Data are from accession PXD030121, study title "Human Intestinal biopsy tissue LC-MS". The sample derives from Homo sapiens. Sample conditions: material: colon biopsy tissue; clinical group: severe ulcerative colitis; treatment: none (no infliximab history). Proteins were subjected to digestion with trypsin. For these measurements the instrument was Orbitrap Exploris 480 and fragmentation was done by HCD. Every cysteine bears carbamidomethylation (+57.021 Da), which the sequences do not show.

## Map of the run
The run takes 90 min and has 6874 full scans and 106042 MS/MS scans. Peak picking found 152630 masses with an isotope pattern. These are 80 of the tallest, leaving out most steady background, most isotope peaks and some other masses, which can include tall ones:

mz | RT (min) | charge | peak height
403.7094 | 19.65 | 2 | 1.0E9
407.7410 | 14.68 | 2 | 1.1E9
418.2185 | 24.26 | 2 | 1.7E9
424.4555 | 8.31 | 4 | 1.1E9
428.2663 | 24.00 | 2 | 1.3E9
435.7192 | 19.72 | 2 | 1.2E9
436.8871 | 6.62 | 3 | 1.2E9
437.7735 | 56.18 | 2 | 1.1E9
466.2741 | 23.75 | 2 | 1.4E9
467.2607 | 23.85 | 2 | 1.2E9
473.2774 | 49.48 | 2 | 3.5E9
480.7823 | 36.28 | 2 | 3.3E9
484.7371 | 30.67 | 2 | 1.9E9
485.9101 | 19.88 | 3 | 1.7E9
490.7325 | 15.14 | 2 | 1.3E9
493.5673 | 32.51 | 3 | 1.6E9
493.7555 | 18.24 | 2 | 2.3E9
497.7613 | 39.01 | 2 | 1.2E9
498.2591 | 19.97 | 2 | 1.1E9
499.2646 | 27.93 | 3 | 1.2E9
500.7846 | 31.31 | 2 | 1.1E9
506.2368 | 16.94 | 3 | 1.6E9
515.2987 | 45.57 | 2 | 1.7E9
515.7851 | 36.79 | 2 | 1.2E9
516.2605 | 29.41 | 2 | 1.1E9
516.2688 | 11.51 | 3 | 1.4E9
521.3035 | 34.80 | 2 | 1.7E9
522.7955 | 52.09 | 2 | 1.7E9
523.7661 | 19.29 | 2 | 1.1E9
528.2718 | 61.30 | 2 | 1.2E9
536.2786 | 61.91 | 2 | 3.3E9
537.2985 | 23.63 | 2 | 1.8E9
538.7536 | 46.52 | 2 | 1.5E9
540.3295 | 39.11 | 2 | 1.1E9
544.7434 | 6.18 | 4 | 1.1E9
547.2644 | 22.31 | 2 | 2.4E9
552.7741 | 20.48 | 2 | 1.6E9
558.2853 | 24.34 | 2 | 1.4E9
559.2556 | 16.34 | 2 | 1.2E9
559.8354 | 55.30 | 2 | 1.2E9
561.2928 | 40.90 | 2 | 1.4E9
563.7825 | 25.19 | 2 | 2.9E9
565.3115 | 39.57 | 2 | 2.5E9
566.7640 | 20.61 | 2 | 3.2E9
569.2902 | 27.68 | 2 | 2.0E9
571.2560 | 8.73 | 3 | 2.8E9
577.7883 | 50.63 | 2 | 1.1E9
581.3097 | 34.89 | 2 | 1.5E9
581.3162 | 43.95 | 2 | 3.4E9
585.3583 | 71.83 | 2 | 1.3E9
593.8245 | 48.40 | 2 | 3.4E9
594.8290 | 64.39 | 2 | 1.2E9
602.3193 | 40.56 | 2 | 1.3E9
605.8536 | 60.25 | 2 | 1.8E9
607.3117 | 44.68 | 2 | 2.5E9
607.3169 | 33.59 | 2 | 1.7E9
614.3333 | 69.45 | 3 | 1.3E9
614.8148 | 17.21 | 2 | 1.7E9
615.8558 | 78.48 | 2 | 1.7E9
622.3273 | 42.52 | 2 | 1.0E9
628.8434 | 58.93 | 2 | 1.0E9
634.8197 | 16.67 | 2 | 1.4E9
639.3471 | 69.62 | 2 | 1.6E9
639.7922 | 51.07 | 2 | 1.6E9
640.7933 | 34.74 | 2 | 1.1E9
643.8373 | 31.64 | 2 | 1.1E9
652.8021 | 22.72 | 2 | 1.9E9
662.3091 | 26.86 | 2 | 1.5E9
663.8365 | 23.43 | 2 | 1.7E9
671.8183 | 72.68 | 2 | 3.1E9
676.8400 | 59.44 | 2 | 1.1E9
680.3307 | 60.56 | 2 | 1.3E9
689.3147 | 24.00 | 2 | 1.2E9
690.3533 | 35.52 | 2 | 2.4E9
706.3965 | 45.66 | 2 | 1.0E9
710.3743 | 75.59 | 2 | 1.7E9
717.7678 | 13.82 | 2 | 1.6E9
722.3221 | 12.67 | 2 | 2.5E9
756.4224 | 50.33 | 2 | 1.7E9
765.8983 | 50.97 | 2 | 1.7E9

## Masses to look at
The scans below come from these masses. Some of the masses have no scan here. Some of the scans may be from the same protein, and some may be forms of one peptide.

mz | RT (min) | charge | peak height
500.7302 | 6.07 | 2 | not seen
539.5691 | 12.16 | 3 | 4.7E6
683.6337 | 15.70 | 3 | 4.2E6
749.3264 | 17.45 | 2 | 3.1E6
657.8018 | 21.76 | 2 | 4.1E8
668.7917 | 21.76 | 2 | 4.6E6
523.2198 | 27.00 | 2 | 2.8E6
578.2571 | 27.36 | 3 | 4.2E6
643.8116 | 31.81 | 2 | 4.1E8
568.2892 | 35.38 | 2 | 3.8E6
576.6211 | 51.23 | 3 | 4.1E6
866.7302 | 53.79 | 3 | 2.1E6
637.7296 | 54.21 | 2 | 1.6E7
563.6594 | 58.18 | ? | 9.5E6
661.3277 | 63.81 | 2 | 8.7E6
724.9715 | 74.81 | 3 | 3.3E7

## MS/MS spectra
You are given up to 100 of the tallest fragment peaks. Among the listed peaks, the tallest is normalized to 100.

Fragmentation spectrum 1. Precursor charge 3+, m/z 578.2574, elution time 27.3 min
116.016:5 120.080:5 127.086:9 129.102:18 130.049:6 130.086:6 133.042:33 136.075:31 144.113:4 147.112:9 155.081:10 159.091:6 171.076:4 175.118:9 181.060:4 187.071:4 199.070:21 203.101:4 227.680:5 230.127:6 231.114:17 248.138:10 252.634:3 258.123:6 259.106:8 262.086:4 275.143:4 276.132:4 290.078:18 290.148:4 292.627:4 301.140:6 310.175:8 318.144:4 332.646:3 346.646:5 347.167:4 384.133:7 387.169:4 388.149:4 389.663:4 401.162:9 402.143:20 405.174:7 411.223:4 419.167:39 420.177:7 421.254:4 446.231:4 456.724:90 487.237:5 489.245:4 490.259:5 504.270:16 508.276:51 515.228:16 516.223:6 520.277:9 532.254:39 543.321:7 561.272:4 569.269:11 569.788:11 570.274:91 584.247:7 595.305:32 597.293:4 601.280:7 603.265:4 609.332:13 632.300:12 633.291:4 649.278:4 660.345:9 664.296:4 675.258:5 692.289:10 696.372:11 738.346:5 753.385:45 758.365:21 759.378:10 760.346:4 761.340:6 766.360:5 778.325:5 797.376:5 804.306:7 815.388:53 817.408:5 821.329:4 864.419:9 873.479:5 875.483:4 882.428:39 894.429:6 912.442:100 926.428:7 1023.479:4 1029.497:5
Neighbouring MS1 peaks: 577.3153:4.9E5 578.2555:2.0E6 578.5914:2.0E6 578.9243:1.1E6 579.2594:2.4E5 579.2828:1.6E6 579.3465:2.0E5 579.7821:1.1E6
Labelled peaks: {"127.086": "int(PG-CO)", "129.102": "y1-H2O", "130.086": "y1-NH3", "133.042": "a1", "136.075": "imm Y", "147.112": "y1", "155.081": "int(PG)", "262.086": "int(CE-CO)", "290.078": "int(CE)", "310.175": "y2", "318.144": "int(PGY)", "346.646": "b5^2+", "401.162": "b3-H2O", "402.143": "b3-NH3", "405.174": "int(PGYS)", "411.223": "y3", "419.167": "b3", "456.724": "y8^2+", "490.259": "y4-H2O", "508.276": "y4", "515.228": "b4-NH3", "532.254": "b4", "595.305": "y5", "675.258": "b5-NH3", "692.289": "b5", "758.365": "y6", "797.376": "y7-H2O", "804.306": "b6-NH3", "815.388": "y7", "821.329": "b6", "894.429": "y8-H2O", "912.442": "y8", "1023.479": "y9-H2O"}
Leading candidate: CSK(carb)ICEPGYSPTYK, probability 50%; (carb)-CSKICEPGYSPTYK, probability 40%
From: Cathepsin B (CTSB, P07858)

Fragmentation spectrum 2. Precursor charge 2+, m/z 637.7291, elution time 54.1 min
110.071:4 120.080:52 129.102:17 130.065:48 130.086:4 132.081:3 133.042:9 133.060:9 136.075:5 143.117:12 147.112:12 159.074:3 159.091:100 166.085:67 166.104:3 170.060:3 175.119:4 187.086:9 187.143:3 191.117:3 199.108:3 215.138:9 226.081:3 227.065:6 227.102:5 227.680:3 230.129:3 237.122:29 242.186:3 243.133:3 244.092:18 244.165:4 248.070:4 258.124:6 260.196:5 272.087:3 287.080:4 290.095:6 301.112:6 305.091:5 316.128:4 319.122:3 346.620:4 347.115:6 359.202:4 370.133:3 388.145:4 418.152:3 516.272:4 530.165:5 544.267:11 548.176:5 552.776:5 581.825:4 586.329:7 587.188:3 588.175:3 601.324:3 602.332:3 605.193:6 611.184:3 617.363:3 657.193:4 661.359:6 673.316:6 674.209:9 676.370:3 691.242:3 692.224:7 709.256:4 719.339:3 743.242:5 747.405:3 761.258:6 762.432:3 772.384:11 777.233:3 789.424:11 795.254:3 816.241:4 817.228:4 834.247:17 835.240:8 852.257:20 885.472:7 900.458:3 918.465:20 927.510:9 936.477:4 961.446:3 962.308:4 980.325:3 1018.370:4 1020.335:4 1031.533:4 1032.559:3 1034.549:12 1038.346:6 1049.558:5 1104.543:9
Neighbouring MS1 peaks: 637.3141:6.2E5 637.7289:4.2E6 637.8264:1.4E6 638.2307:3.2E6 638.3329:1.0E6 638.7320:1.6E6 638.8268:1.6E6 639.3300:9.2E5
Labelled peaks: {"120.080": "imm F", "133.042": "imm C(cam)", "159.091": "imm W", "166.085": "y1", "226.081": "b2-H2O", "227.065": "b2-NH3", "230.129": "int(WA-CO)", "237.122": "y2", "244.092": "b2", "248.070": "int(SC)", "258.124": "int(WA)", "287.080": "int(GSC-H2O)", "301.112": "b3", "305.091": "int(GSC)", "319.122": "int(CW-CO)", "347.115": "int(CW)", "370.133": "b4-H2O", "388.145": "b4", "418.152": "int(CWA)", "530.165": "b5-H2O", "548.176": "b5", "587.188": "b6-H2O", "588.175": "b6-NH3", "605.193": "b6", "674.209": "b7-H2O", "692.224": "b7", "834.247": "b8-H2O", "835.240": "b8-NH3", "852.257": "b8", "1020.335": "b9-H2O", "1038.346": "b9"}
Leading candidate: DQGSCGSCWAF, probability 99%
From: Cathepsin B (CTSB, P07858)

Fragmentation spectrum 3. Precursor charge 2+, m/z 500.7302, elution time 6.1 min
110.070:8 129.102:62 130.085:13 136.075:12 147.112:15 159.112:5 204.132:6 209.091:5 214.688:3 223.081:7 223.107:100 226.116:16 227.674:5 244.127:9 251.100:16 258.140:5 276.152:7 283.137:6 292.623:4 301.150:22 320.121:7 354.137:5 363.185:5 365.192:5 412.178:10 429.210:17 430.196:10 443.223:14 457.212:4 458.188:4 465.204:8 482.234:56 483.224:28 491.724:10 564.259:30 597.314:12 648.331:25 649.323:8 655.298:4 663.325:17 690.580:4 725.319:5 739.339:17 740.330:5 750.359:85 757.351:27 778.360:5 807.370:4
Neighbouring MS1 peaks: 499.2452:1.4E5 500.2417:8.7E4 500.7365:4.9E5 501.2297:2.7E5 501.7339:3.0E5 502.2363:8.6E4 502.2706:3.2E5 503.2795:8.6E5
Labelled peaks: {"129.102": "y1-H2O", "130.085": "y1-NH3", "136.075": "imm Y", "147.112": "y1", "223.107": "a2", "251.100": "b2", "258.140": "y2-H2O", "276.152": "y2", "283.137": "int(VSN-H2O)", "301.150": "int(VSN)", "320.121": "b3-H2O", "363.185": "y3", "457.212": "y8^2+", "491.724": "prec-H2O^2+", "564.259": "y5", "663.325": "y6", "750.359": "y7"}
Leading candidate: SYSVSNSEK, probability 99%
From: Cathepsin B (CTSB, P07858)

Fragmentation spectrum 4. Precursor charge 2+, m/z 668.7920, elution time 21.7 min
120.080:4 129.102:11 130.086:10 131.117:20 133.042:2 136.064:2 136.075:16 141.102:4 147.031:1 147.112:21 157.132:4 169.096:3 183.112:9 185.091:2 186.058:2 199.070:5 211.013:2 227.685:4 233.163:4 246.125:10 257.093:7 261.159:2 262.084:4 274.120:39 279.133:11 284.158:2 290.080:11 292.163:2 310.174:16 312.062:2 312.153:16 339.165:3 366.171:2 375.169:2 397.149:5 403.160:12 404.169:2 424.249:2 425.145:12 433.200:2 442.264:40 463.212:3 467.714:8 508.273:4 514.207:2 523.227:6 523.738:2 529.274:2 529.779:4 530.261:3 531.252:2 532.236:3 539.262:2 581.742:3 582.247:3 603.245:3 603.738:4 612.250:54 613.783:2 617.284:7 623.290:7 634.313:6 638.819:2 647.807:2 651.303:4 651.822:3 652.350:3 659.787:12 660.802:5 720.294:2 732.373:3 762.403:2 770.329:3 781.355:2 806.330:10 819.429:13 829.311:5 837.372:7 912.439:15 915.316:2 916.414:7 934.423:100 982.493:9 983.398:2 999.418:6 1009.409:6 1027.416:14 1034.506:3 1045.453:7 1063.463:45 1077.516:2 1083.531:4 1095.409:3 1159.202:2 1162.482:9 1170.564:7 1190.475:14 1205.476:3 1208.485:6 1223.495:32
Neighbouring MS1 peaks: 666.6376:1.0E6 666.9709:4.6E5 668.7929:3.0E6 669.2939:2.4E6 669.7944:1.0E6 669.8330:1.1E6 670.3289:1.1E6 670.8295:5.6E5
Labelled peaks: nothing assigned
Leading candidate: no peptide assigned

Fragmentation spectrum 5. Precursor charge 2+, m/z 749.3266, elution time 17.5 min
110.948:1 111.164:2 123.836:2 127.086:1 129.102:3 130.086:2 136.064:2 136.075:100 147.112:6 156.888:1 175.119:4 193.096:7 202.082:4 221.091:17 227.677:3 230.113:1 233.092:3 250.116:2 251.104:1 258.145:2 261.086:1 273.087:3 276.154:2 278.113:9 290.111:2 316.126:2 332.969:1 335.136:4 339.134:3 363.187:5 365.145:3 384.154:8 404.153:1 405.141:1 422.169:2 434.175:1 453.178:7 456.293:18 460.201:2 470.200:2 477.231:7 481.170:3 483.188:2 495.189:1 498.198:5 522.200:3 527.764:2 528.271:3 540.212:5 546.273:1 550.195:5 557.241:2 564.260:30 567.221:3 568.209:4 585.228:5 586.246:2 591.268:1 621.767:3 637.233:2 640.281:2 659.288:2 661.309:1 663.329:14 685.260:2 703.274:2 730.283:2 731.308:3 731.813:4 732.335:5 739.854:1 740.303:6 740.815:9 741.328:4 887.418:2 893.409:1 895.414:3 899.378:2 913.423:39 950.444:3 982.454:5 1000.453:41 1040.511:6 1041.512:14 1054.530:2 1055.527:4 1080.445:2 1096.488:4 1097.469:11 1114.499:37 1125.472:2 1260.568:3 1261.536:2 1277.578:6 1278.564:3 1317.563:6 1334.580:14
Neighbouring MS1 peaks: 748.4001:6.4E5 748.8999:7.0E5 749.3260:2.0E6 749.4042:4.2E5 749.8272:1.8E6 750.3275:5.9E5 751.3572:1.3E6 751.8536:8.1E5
Compared with scan 3, this peptide measures about 497.19 Da heavier. Shared peaks include scan 3's y1, y2, y3, y5 and y6.
Labelled peaks: {"129.102": "y1-H2O", "130.086": "y1-NH3", "136.075": "imm Y", "147.112": "y1", "193.096": "a2", "202.082": "int(NS)", "221.091": "b2", "233.092": "int(SY-H2O)", "250.116": "int(YN-CO)", "251.104": "int(SY)", "258.145": "y2-H2O", "276.154": "y2", "278.113": "int(YN)", "335.136": "int(GYN)", "363.187": "y3", "365.145": "int(YNS)", "384.154": "b3", "422.169": "int(GYNS)", "460.201": "y4-NH3", "470.200": "a4", "477.231": "y4", "481.170": "b4-NH3", "498.198": "b4", "564.260": "y5", "567.221": "b5-H2O", "585.228": "b5", "659.288": "y12-NH3^2+", "663.329": "y6", "730.283": "b6-H2O", "740.815": "prec-NH3^2+", "895.414": "y8-H2O", "913.423": "y8", "982.454": "y9-H2O", "1000.453": "y9", "1096.488": "y10-H2O", "1097.469": "y10-NH3", "1114.499": "y10", "1317.563": "y12-NH3", "1334.580": "y12"}
Leading candidate: YGYNSYSVSNSEK, probability 99%
From: Cathepsin B (CTSB, P07858)

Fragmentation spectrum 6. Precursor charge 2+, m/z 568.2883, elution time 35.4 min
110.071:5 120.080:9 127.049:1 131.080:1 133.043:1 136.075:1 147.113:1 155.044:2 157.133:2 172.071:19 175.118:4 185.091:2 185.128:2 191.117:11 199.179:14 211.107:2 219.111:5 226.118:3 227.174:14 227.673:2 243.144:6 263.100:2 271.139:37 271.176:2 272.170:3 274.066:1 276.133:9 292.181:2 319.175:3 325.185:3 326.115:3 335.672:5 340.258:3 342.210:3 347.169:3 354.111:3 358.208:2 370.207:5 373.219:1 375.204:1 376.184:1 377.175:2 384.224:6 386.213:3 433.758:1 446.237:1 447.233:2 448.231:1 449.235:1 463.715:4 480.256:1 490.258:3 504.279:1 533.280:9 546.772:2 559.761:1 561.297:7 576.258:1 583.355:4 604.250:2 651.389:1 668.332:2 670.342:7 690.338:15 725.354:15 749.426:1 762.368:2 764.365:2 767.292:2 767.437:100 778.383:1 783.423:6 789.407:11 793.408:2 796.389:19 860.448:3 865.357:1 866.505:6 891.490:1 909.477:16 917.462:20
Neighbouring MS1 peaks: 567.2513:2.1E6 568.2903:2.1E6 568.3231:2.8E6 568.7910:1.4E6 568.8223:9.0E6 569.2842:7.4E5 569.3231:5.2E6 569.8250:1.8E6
Labelled peaks: {"120.080": "imm F", "175.118": "y1", "191.117": "a2", "219.111": "b2", "276.133": "b3", "319.175": "a4", "347.169": "b4", "377.175": "y3", "446.237": "b5", "490.258": "y4", "561.297": "y5", "690.338": "y6", "789.407": "y7", "860.448": "y8", "917.462": "y9"}
Leading candidate: AFGAVEAISDR, probability 99%
From: Cathepsin B (CTSB, P07858)

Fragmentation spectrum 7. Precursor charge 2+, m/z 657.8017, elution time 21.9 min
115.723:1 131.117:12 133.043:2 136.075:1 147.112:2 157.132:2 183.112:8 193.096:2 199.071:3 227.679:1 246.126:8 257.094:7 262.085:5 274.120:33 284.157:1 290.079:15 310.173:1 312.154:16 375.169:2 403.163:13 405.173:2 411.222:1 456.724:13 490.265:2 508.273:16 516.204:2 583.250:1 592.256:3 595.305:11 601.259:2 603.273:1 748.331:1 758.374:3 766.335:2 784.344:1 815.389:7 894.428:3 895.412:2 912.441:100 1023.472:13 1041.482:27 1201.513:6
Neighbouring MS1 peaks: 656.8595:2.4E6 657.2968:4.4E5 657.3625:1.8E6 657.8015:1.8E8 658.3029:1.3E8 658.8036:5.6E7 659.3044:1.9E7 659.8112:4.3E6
Labelled peaks: {"133.043": "imm C(cam)", "136.075": "imm Y", "147.112": "y1", "246.126": "a2", "262.085": "int(CE-CO)", "274.120": "b2", "290.079": "int(CE)", "310.173": "y2", "375.169": "a3", "403.163": "b3", "405.173": "int(PGYS)", "411.222": "y3", "456.724": "y8^2+", "490.265": "y4-H2O", "508.273": "y4", "592.256": "y10-H2O^2+", "595.305": "y5", "601.259": "y10^2+", "603.273": "int(PGYSPT)", "758.374": "y6", "815.389": "y7", "894.428": "y8-H2O", "895.412": "y8-NH3", "912.441": "y8", "1023.472": "y9-H2O", "1041.482": "y9", "1201.513": "y10"}
Leading candidate: ICEPGYSPTYK, probability 99%
From: Cathepsin B (CTSB, P07858)

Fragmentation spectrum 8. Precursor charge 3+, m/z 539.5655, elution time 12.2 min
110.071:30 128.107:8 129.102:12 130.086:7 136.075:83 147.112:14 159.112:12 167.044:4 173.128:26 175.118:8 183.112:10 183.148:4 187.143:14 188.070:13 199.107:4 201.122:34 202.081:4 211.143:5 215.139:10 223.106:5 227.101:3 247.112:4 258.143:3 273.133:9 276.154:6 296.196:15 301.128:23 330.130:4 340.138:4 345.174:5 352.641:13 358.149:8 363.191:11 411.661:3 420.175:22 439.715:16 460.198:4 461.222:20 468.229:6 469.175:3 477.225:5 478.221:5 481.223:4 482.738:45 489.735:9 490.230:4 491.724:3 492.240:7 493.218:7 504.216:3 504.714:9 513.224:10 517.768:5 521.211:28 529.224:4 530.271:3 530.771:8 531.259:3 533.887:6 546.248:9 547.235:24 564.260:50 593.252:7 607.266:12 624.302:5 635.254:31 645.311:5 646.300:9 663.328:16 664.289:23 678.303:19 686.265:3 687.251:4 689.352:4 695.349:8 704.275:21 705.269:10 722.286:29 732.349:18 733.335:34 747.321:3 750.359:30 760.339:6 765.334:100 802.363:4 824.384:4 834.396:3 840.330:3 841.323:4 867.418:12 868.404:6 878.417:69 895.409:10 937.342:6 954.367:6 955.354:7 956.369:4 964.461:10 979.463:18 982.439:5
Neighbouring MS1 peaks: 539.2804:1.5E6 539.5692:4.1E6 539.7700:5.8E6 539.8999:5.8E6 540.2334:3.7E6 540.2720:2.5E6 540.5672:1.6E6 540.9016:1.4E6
Against scan 5, this peptide measures about 119.04 Da heavier. Recurring here: scan 5's y1, y2, y4, y5 and y6. Moved by the same mass: that scan's b5 to 704.275 (b6 here).
Labelled peaks: {"110.071": "imm H", "129.102": "y1-H2O", "130.086": "y1-NH3", "136.075": "imm Y", "147.112": "y1", "202.081": "int(SN)", "258.143": "y2-H2O", "273.133": "a2", "276.154": "y2", "301.128": "b2", "340.138": "b3-H2O", "345.174": "y3-H2O", "352.641": "b6^2+", "358.149": "b3", "460.198": "y4-NH3", "469.175": "b8-NH3^2+", "477.225": "y4", "491.724": "y9^2+", "493.218": "a4", "521.211": "b4", "533.887": "prec-NH3^3+", "546.248": "y5-H2O", "547.235": "y5-NH3", "564.260": "y5", "635.254": "b5", "645.311": "y6-H2O", "646.300": "y6-NH3", "663.328": "y6", "686.265": "b6-H2O", "687.251": "b6-NH3", "704.275": "b6", "732.349": "y7-H2O", "733.335": "y7-NH3", "750.359": "y7", "895.409": "y8-H2O", "937.342": "b8-NH3", "954.367": "b8", "982.439": "y9"}
Leading candidate: HYGYNS(-h2o)YSVSNSEK, probability 70%; HYGYNSYS(-h2o)VSNSEK, probability 15%
From: Cathepsin B (CTSB, P07858)

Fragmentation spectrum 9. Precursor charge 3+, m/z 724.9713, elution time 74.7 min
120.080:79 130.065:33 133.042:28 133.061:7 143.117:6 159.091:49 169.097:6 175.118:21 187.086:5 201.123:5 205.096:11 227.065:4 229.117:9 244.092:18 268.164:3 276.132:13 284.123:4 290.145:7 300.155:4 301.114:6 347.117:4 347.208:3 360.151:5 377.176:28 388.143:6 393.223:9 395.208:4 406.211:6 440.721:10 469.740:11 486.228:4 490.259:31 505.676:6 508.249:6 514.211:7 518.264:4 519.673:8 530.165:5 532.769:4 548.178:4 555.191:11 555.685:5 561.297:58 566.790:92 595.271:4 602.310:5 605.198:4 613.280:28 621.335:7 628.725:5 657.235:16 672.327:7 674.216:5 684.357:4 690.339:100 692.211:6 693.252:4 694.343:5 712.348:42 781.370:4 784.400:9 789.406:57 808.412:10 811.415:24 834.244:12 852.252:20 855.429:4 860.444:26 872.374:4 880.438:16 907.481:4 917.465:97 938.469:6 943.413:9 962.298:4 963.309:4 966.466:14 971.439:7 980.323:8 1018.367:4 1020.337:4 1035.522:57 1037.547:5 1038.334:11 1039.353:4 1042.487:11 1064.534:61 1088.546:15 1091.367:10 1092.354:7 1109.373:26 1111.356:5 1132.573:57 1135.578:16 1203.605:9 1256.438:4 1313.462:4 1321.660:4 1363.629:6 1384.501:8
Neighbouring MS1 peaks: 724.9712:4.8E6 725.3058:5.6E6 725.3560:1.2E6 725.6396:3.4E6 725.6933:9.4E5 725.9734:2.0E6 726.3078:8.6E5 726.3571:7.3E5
Against scan 2, this peptide measures about 898.45 Da heavier. The peaks in common include that scan's b2, b3, b4, b5, b6, b8 and b9. Moved by the same mass: scan 2's y1 to 1064.534 (y10 here), y2 to 1135.578 (y11 here).
Labelled peaks: {"120.080": "imm F", "133.042": "imm C(cam)", "159.091": "imm W", "175.118": "y1", "201.123": "int(IS)", "205.096": "int(FG)", "227.065": "b2-NH3", "229.117": "int(VE)", "244.092": "b2", "276.132": "int(AFG)", "290.145": "y2", "300.155": "int(AVE)", "301.114": "b3", "347.117": "int(CW)", "360.151": "y3-NH3", "377.176": "y3", "388.143": "b4", "395.208": "y7^2+", "490.259": "y4", "530.165": "b5-H2O", "532.769": "y10^2+", "548.178": "b5", "561.297": "y5", "605.198": "b6", "672.327": "y6-H2O", "674.216": "b7-H2O", "690.339": "y6", "789.406": "y7", "834.244": "b8-H2O", "852.252": "b8", "860.444": "y8", "917.465": "y9", "1020.337": "b9-H2O", "1038.334": "b9", "1064.534": "y10", "1091.367": "b10-H2O", "1092.354": "b10-NH3", "1109.373": "b10", "1135.578": "y11", "1256.438": "b11", "1313.462": "b12", "1321.660": "y12", "1384.501": "b13"}
Leading candidate: DQGSCGSCWAFGAVEAISDR, probability 99%
From: Cathepsin B (CTSB, P07858)

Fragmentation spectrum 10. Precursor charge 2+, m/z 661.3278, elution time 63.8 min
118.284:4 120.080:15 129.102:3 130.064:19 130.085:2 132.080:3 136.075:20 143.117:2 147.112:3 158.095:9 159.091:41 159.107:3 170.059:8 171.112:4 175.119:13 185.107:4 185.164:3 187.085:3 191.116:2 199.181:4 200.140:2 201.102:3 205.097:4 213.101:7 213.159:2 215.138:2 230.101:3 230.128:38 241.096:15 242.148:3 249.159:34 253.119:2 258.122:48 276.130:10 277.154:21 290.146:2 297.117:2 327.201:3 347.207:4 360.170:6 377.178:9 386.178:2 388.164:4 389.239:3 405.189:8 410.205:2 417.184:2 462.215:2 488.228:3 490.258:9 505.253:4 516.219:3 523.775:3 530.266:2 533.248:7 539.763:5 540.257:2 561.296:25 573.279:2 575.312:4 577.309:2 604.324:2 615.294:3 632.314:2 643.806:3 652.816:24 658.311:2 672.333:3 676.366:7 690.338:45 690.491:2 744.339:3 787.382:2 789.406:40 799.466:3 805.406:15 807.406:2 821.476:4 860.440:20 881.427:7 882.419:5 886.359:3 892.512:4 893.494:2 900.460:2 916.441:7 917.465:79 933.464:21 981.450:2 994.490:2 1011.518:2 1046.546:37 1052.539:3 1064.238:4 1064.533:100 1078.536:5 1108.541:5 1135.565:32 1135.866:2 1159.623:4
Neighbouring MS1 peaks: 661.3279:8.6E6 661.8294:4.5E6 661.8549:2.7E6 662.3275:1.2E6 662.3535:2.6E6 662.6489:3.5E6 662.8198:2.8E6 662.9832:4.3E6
Relative to scan 6, the neutral mass is about 186.08 Da heavier. Recurring here: that scan's y1, y3, y4, y5, y6, y7, y8 and y9. Moved by the same mass: scan 6's b2 to 405.189 (b3 here), b3 to 462.215 (b4 here), b4 to 533.248 (b5 here), b5 to 632.314 (b6 here).
Labelled peaks: {"120.080": "imm F", "143.117": "int(AV-CO)", "158.095": "y1-NH3", "159.091": "imm W", "171.112": "int(AV)", "175.119": "y1", "205.097": "int(FG)", "230.128": "a2", "258.122": "b2", "290.146": "y2", "377.178": "y3", "405.189": "b3", "462.215": "b4", "490.258": "y4", "505.253": "a5", "533.248": "b5", "561.296": "y5", "604.324": "a6", "632.314": "b6", "652.816": "prec-NH3^2+", "672.333": "y6-H2O", "690.338": "y6", "789.406": "y7", "860.440": "y8", "917.465": "y9", "1064.533": "y10", "1135.565": "y11"}
Leading candidate: WAFGAVEAISDR, probability 99%
From: Cathepsin B (CTSB, P07858)

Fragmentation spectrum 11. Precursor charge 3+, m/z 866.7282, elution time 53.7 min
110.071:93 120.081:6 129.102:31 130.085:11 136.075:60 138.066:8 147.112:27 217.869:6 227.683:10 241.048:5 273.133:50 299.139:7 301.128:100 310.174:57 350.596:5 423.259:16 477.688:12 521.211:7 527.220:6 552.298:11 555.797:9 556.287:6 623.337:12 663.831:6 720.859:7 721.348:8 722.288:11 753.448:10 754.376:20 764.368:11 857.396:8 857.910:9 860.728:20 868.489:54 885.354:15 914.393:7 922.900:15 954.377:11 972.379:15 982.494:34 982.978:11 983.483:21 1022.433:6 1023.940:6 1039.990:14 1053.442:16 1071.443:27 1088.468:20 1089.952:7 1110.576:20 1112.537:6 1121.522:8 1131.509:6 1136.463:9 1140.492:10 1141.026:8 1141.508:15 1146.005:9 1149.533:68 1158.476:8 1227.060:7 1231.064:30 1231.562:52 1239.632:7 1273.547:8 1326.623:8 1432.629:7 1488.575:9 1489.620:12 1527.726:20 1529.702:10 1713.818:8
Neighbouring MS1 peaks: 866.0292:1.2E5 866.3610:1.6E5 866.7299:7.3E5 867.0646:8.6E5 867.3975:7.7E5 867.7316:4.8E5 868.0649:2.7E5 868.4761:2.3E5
Labelled peaks: {"110.071": "imm H", "129.102": "y1-H2O", "130.085": "y1-NH3", "136.075": "imm Y", "147.112": "y1", "273.133": "a2", "301.128": "b2", "310.174": "y2", "423.259": "y3", "477.688": "b8-H2O^2+", "521.211": "b4", "527.220": "b9-H2O^2+", "552.298": "y4", "555.797": "y9^2+", "623.337": "y5", "663.831": "y11^2+", "720.859": "y12^2+", "722.288": "b6", "754.376": "y6", "764.368": "y13^2+", "860.728": "prec-H2O^3+", "885.354": "b7", "914.393": "b16-NH3^2+", "922.900": "b16^2+", "954.377": "b8-H2O", "972.379": "b8", "982.494": "y8", "1023.940": "b18^2+", "1053.442": "b9-H2O", "1071.443": "b9", "1088.468": "b19^2+", "1110.576": "y9", "1141.026": "y20-NH3^2+", "1149.533": "y20^2+", "1158.476": "b10", "1231.064": "y21^2+", "1231.562": "y21^2+ isotope", "1239.632": "y10", "1488.575": "b13", "1527.726": "y13", "1713.818": "y15"}
Leading candidate: HYGYNSYSVSNSEKDIMAEIYK, probability 99%
From: Cathepsin B (CTSB, P07858)

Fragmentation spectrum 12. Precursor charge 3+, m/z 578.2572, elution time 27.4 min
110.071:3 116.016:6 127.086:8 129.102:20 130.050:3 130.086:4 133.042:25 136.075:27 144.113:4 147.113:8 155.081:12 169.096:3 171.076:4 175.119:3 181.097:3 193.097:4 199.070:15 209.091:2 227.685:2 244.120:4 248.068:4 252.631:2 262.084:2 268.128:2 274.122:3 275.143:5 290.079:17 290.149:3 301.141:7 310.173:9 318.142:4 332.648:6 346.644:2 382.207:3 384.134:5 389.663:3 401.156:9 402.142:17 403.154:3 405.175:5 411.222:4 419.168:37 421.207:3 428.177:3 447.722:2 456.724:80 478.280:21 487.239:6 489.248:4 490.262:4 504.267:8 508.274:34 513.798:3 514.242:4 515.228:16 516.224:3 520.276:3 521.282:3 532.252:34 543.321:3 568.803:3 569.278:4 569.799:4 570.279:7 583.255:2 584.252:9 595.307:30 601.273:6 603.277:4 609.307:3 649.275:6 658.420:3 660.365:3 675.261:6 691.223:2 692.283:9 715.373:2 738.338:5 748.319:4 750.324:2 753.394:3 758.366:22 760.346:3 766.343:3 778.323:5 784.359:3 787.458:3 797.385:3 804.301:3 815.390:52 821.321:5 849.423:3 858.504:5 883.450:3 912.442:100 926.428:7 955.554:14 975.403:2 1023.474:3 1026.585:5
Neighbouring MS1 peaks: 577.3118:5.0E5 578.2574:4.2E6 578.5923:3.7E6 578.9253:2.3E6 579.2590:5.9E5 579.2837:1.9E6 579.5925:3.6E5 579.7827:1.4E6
Compared with scan 7, this peptide measures about 418.16 Da heavier. The peaks in common include scan 7's y2, y3, y4, y5, y6, y7, y8 and y8^2+. Moved by the same mass: that scan's b2 to 692.283 (b5 here), b3 to 821.321 (b6 here).
Labelled peaks: {"127.086": "int(PG-CO)", "129.102": "y1-H2O", "130.086": "y1-NH3", "133.042": "a1", "136.075": "imm Y", "147.113": "y1", "155.081": "int(PG)", "248.068": "b2", "262.084": "int(CE-CO)", "274.122": "int(IC)", "290.079": "int(CE)", "310.173": "y2", "318.142": "int(PGY)", "346.644": "b5^2+", "401.156": "b3-H2O", "402.142": "b3-NH3", "405.175": "int(PGYS)", "411.222": "y3", "419.168": "b3", "447.722": "y8-H2O^2+", "456.724": "y8^2+", "490.262": "y4-H2O", "508.274": "y4", "514.242": "b4-H2O", "515.228": "b4-NH3", "532.252": "b4", "595.307": "y5", "603.277": "int(PGYSPT)", "675.261": "b5-NH3", "692.283": "b5", "758.366": "y6", "797.385": "y7-H2O", "804.301": "b6-NH3", "815.390": "y7", "821.321": "b6", "912.442": "y8", "975.403": "b8", "1023.474": "y9-H2O"}
Leading candidate: CSK(carb)ICEPGYSPTYK, probability 85%; something else, probability 15%
From: Cathepsin B (CTSB, P07858)

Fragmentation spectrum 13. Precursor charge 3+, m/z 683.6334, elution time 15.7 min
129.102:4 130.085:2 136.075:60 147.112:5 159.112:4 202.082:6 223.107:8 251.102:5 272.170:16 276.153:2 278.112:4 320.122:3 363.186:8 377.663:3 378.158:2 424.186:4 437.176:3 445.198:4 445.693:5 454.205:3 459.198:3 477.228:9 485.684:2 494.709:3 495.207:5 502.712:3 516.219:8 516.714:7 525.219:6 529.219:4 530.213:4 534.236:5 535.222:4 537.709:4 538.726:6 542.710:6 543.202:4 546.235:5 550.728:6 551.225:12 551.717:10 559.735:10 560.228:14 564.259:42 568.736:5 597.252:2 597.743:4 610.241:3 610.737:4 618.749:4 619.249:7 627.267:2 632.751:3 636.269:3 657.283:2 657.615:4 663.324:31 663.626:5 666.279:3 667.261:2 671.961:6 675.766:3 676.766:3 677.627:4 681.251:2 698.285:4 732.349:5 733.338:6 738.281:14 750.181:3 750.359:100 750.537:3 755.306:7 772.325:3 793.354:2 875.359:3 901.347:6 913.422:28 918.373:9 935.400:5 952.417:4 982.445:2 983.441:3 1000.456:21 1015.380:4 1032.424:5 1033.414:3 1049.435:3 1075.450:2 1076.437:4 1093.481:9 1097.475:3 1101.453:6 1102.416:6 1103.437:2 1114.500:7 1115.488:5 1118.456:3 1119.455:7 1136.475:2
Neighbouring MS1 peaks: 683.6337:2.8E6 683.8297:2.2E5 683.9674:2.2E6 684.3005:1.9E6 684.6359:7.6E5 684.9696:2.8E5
Relative to scan 5, the neutral mass is about 551.24 Da heavier. Recurring here: scan 5's y2, y3, y4, y5, y6, y8, y9 and y10. Moved by the same mass: scan 5's b2 to 772.325 (b6 here), b3 to 935.400 (b7 here), b4 to 1049.435 (b8 here), b5 to 1136.475 (b9 here).
Labelled peaks: {"129.102": "y1-H2O", "130.085": "y1-NH3", "136.075": "imm Y", "147.112": "y1", "202.082": "int(NS)", "223.107": "int(SY-CO)", "251.102": "int(SY)", "276.153": "y2", "278.112": "int(YN)", "363.186": "y3", "377.663": "b6-H2O^2+", "378.158": "b6-NH3^2+", "459.198": "b7-H2O^2+", "477.228": "y4", "516.219": "b8-H2O^2+", "516.714": "b8-NH3^2+", "525.219": "b8^2+", "534.236": "b4-H2O", "535.222": "b4-NH3", "559.735": "b9-H2O^2+", "560.228": "b9-NH3^2+", "564.259": "y5", "568.736": "b9^2+", "663.324": "y6", "677.627": "prec-H2O^3+", "698.285": "b5-NH3", "732.349": "y7-H2O", "733.338": "y7-NH3", "750.359": "y7", "755.306": "b6-NH3", "772.325": "b6", "913.422": "y8", "918.373": "b7-NH3", "935.400": "b7", "952.417": "y16-NH3^2+", "982.445": "y9-H2O", "983.441": "y9-NH3", "1000.456": "y9", "1032.424": "b8-NH3", "1049.435": "b8", "1097.475": "y10-NH3", "1114.500": "y10", "1118.456": "b9-H2O", "1119.455": "b9-NH3", "1136.475": "b9"}
Leading candidate: QDK(carb)HYGYNSYSVSNSEK, probability 90%
From: Cathepsin B (CTSB, P07858)

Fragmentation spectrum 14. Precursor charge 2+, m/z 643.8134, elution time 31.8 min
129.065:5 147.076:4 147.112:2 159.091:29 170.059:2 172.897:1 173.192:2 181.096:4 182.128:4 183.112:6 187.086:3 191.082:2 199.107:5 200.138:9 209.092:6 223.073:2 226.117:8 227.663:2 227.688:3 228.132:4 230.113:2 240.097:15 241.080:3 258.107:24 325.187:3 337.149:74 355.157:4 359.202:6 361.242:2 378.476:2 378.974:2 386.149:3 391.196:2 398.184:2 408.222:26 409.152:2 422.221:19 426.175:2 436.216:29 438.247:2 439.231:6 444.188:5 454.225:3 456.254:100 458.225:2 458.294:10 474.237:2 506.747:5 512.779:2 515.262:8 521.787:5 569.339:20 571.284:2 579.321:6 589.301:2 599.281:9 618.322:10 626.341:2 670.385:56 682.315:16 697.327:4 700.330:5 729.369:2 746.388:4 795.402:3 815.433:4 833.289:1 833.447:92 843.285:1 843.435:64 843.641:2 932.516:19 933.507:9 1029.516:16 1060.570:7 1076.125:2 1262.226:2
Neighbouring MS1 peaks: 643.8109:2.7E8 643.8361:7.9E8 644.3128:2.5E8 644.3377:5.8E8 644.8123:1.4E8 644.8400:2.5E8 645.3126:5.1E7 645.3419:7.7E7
Labelled peaks: {"147.112": "y1", "159.091": "imm W", "230.113": "a2", "240.097": "b2-H2O", "241.080": "b2-NH3", "258.107": "b2", "361.242": "y3", "386.149": "int(PQC)", "422.221": "y7^2+", "426.175": "b3-H2O", "444.188": "b3", "458.294": "y4", "506.747": "y8-NH3^2+", "515.262": "y8^2+", "618.322": "y5", "697.327": "int(PQCPTI)", "729.369": "y6-NH3", "746.388": "y6", "843.435": "y7", "1029.516": "y8"}
Leading candidate: EQWPQCPTIK, probability 99%
From: Cathepsin B (CTSB, P07858)
Another precursor seems to contribute: EPQVYTLPPSR, charge 2, m/z 643.84; its peaks: b3 355.157, y3 359.202, b4 454.225, y4 456.254, y5 569.339, y6 670.385, y7 833.447, y8 932.516, y9 1060.570

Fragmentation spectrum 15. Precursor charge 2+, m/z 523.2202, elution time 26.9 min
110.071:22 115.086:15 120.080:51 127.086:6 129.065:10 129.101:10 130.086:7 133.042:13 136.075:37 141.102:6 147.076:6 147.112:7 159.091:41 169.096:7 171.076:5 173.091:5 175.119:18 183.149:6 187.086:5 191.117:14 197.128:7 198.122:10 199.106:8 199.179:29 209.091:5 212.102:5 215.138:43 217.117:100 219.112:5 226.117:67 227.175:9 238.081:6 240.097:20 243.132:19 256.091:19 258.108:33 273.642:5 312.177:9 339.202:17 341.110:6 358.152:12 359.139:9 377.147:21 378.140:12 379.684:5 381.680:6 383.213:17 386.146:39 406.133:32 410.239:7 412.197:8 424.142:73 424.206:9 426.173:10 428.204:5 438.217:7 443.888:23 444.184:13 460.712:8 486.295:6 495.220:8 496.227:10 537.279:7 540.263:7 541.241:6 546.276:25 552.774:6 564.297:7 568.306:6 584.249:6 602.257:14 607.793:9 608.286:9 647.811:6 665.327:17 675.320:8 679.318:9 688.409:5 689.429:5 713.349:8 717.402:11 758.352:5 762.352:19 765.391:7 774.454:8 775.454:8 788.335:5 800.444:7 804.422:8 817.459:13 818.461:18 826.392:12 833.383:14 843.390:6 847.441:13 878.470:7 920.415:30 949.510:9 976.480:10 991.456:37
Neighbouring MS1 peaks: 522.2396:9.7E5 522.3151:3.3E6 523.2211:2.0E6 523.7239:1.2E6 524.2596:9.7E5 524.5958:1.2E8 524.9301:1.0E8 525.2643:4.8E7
Against scan 14, this peptide measures about 241.19 Da lighter. Shared peaks include that scan's b2 and b3. Shifted by that mass: scan 14's y7 to 602.257 (y5 here), y8 to 788.335 (y6 here).
Labelled peaks: {"133.042": "imm C(cam)", "159.091": "imm W", "199.106": "y2-H2O", "217.117": "y2", "240.097": "b2-H2O", "258.108": "b2", "359.139": "y3-H2O", "377.147": "y3", "426.173": "b3-H2O", "444.184": "b3", "541.241": "b4", "584.249": "y5-H2O", "602.257": "y5", "788.335": "y6"}
Leading candidate: EQWPQCPT, probability 98%
From: Cathepsin B (CTSB, P07858)

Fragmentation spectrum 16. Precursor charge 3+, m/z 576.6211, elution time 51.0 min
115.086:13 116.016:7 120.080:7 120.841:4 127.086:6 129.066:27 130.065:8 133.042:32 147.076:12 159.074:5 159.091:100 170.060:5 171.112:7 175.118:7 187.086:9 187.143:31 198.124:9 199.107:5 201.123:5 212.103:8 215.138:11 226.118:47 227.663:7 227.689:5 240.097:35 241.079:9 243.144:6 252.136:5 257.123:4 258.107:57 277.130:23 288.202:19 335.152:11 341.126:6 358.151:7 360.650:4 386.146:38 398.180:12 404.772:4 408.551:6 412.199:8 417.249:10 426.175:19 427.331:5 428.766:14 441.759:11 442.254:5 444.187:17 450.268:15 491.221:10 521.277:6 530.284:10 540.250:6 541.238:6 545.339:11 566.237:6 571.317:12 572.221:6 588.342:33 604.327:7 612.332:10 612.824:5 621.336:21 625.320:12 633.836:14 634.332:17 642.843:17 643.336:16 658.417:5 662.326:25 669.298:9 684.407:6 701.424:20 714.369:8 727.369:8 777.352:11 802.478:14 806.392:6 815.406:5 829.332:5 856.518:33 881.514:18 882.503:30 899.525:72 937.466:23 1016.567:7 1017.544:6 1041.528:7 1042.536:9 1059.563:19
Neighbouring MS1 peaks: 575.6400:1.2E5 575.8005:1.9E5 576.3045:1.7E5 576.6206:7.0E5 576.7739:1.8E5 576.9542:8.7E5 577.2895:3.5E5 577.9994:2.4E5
Against scan 14, the neutral mass is about 441.23 Da heavier. Shared peaks include that scan's b2 and b3. Moved by the same mass, divided by the ion's charge: scan 14's y1 to 588.342 (y4 here), y3 to 802.478 (y6 here), y4 to 899.525 (y7 here), y5 to 1059.563 (y8 here), y7^2+ to 642.843 (y10^2+ here).
Labelled peaks: {"133.042": "imm C(cam)", "159.091": "imm W", "171.112": "int(PT-CO)", "175.118": "y1", "187.143": "int(TI-CO)", "198.124": "int(PQ-CO)", "199.107": "int(PT)", "215.138": "int(TI)", "226.118": "int(PQ)", "240.097": "b2-H2O", "241.079": "b2-NH3", "258.107": "b2", "288.202": "y2", "386.146": "int(PQC)", "412.199": "int(QWP)", "417.249": "y3", "426.175": "b3-H2O", "441.759": "y7-NH3^2+", "444.187": "b3", "450.268": "y7^2+", "521.277": "y8-H2O^2+", "530.284": "y8^2+", "541.238": "b4", "571.317": "y4-NH3", "588.342": "y4", "612.332": "int(PTIK(carb)E)", "633.836": "y10-H2O^2+", "634.332": "y10-NH3^2+", "642.843": "y10^2+", "669.298": "b5", "684.407": "y5-NH3", "701.424": "y5", "727.369": "y11-NH3^2+", "802.478": "y6", "829.332": "b6", "881.514": "y7-H2O", "882.503": "y7-NH3", "899.525": "y7", "1042.536": "y8-NH3", "1059.563": "y8"}
Leading candidate: EQWPQCPTIK(carb)EIR, probability 90%
From: Cathepsin B (CTSB, P07858)

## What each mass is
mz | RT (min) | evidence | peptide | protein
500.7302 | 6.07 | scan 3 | SYSVSNSEK | CTSB
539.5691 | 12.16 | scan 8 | HYGYNS(-h2o)YSVSNSEK (site uncertain) | CTSB
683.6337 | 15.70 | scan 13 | QDK(carb)HYGYNSYSVSNSEK | CTSB
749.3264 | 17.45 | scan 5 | YGYNSYSVSNSEK | CTSB
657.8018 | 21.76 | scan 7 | ICEPGYSPTYK | CTSB
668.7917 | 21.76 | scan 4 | unknown | -
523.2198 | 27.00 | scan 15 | EQWPQCPT | CTSB
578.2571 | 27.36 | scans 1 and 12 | CSK(carb)ICEPGYSPTYK | CTSB
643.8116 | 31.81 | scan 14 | EQWPQCPTIK | CTSB
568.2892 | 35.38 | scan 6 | AFGAVEAISDR | CTSB
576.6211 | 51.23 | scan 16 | EQWPQCPTIK(carb)EIR | CTSB
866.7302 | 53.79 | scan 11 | HYGYNSYSVSNSEKDIMAEIYK | CTSB
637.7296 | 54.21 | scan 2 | DQGSCGSCWAF | CTSB
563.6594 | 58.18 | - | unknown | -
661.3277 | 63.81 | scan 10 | WAFGAVEAISDR | CTSB
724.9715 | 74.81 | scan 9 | DQGSCGSCWAFGAVEAISDR | CTSB

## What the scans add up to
- Scans 1, 2, 3, 5, 6, 7, 8, 9, 10, 11, 12, 13, 14, 15 and 16: 14 peptides of Cathepsin B (CTSB, P07858). These scans cover residues 88-120 and 207-245 of its 339 residues.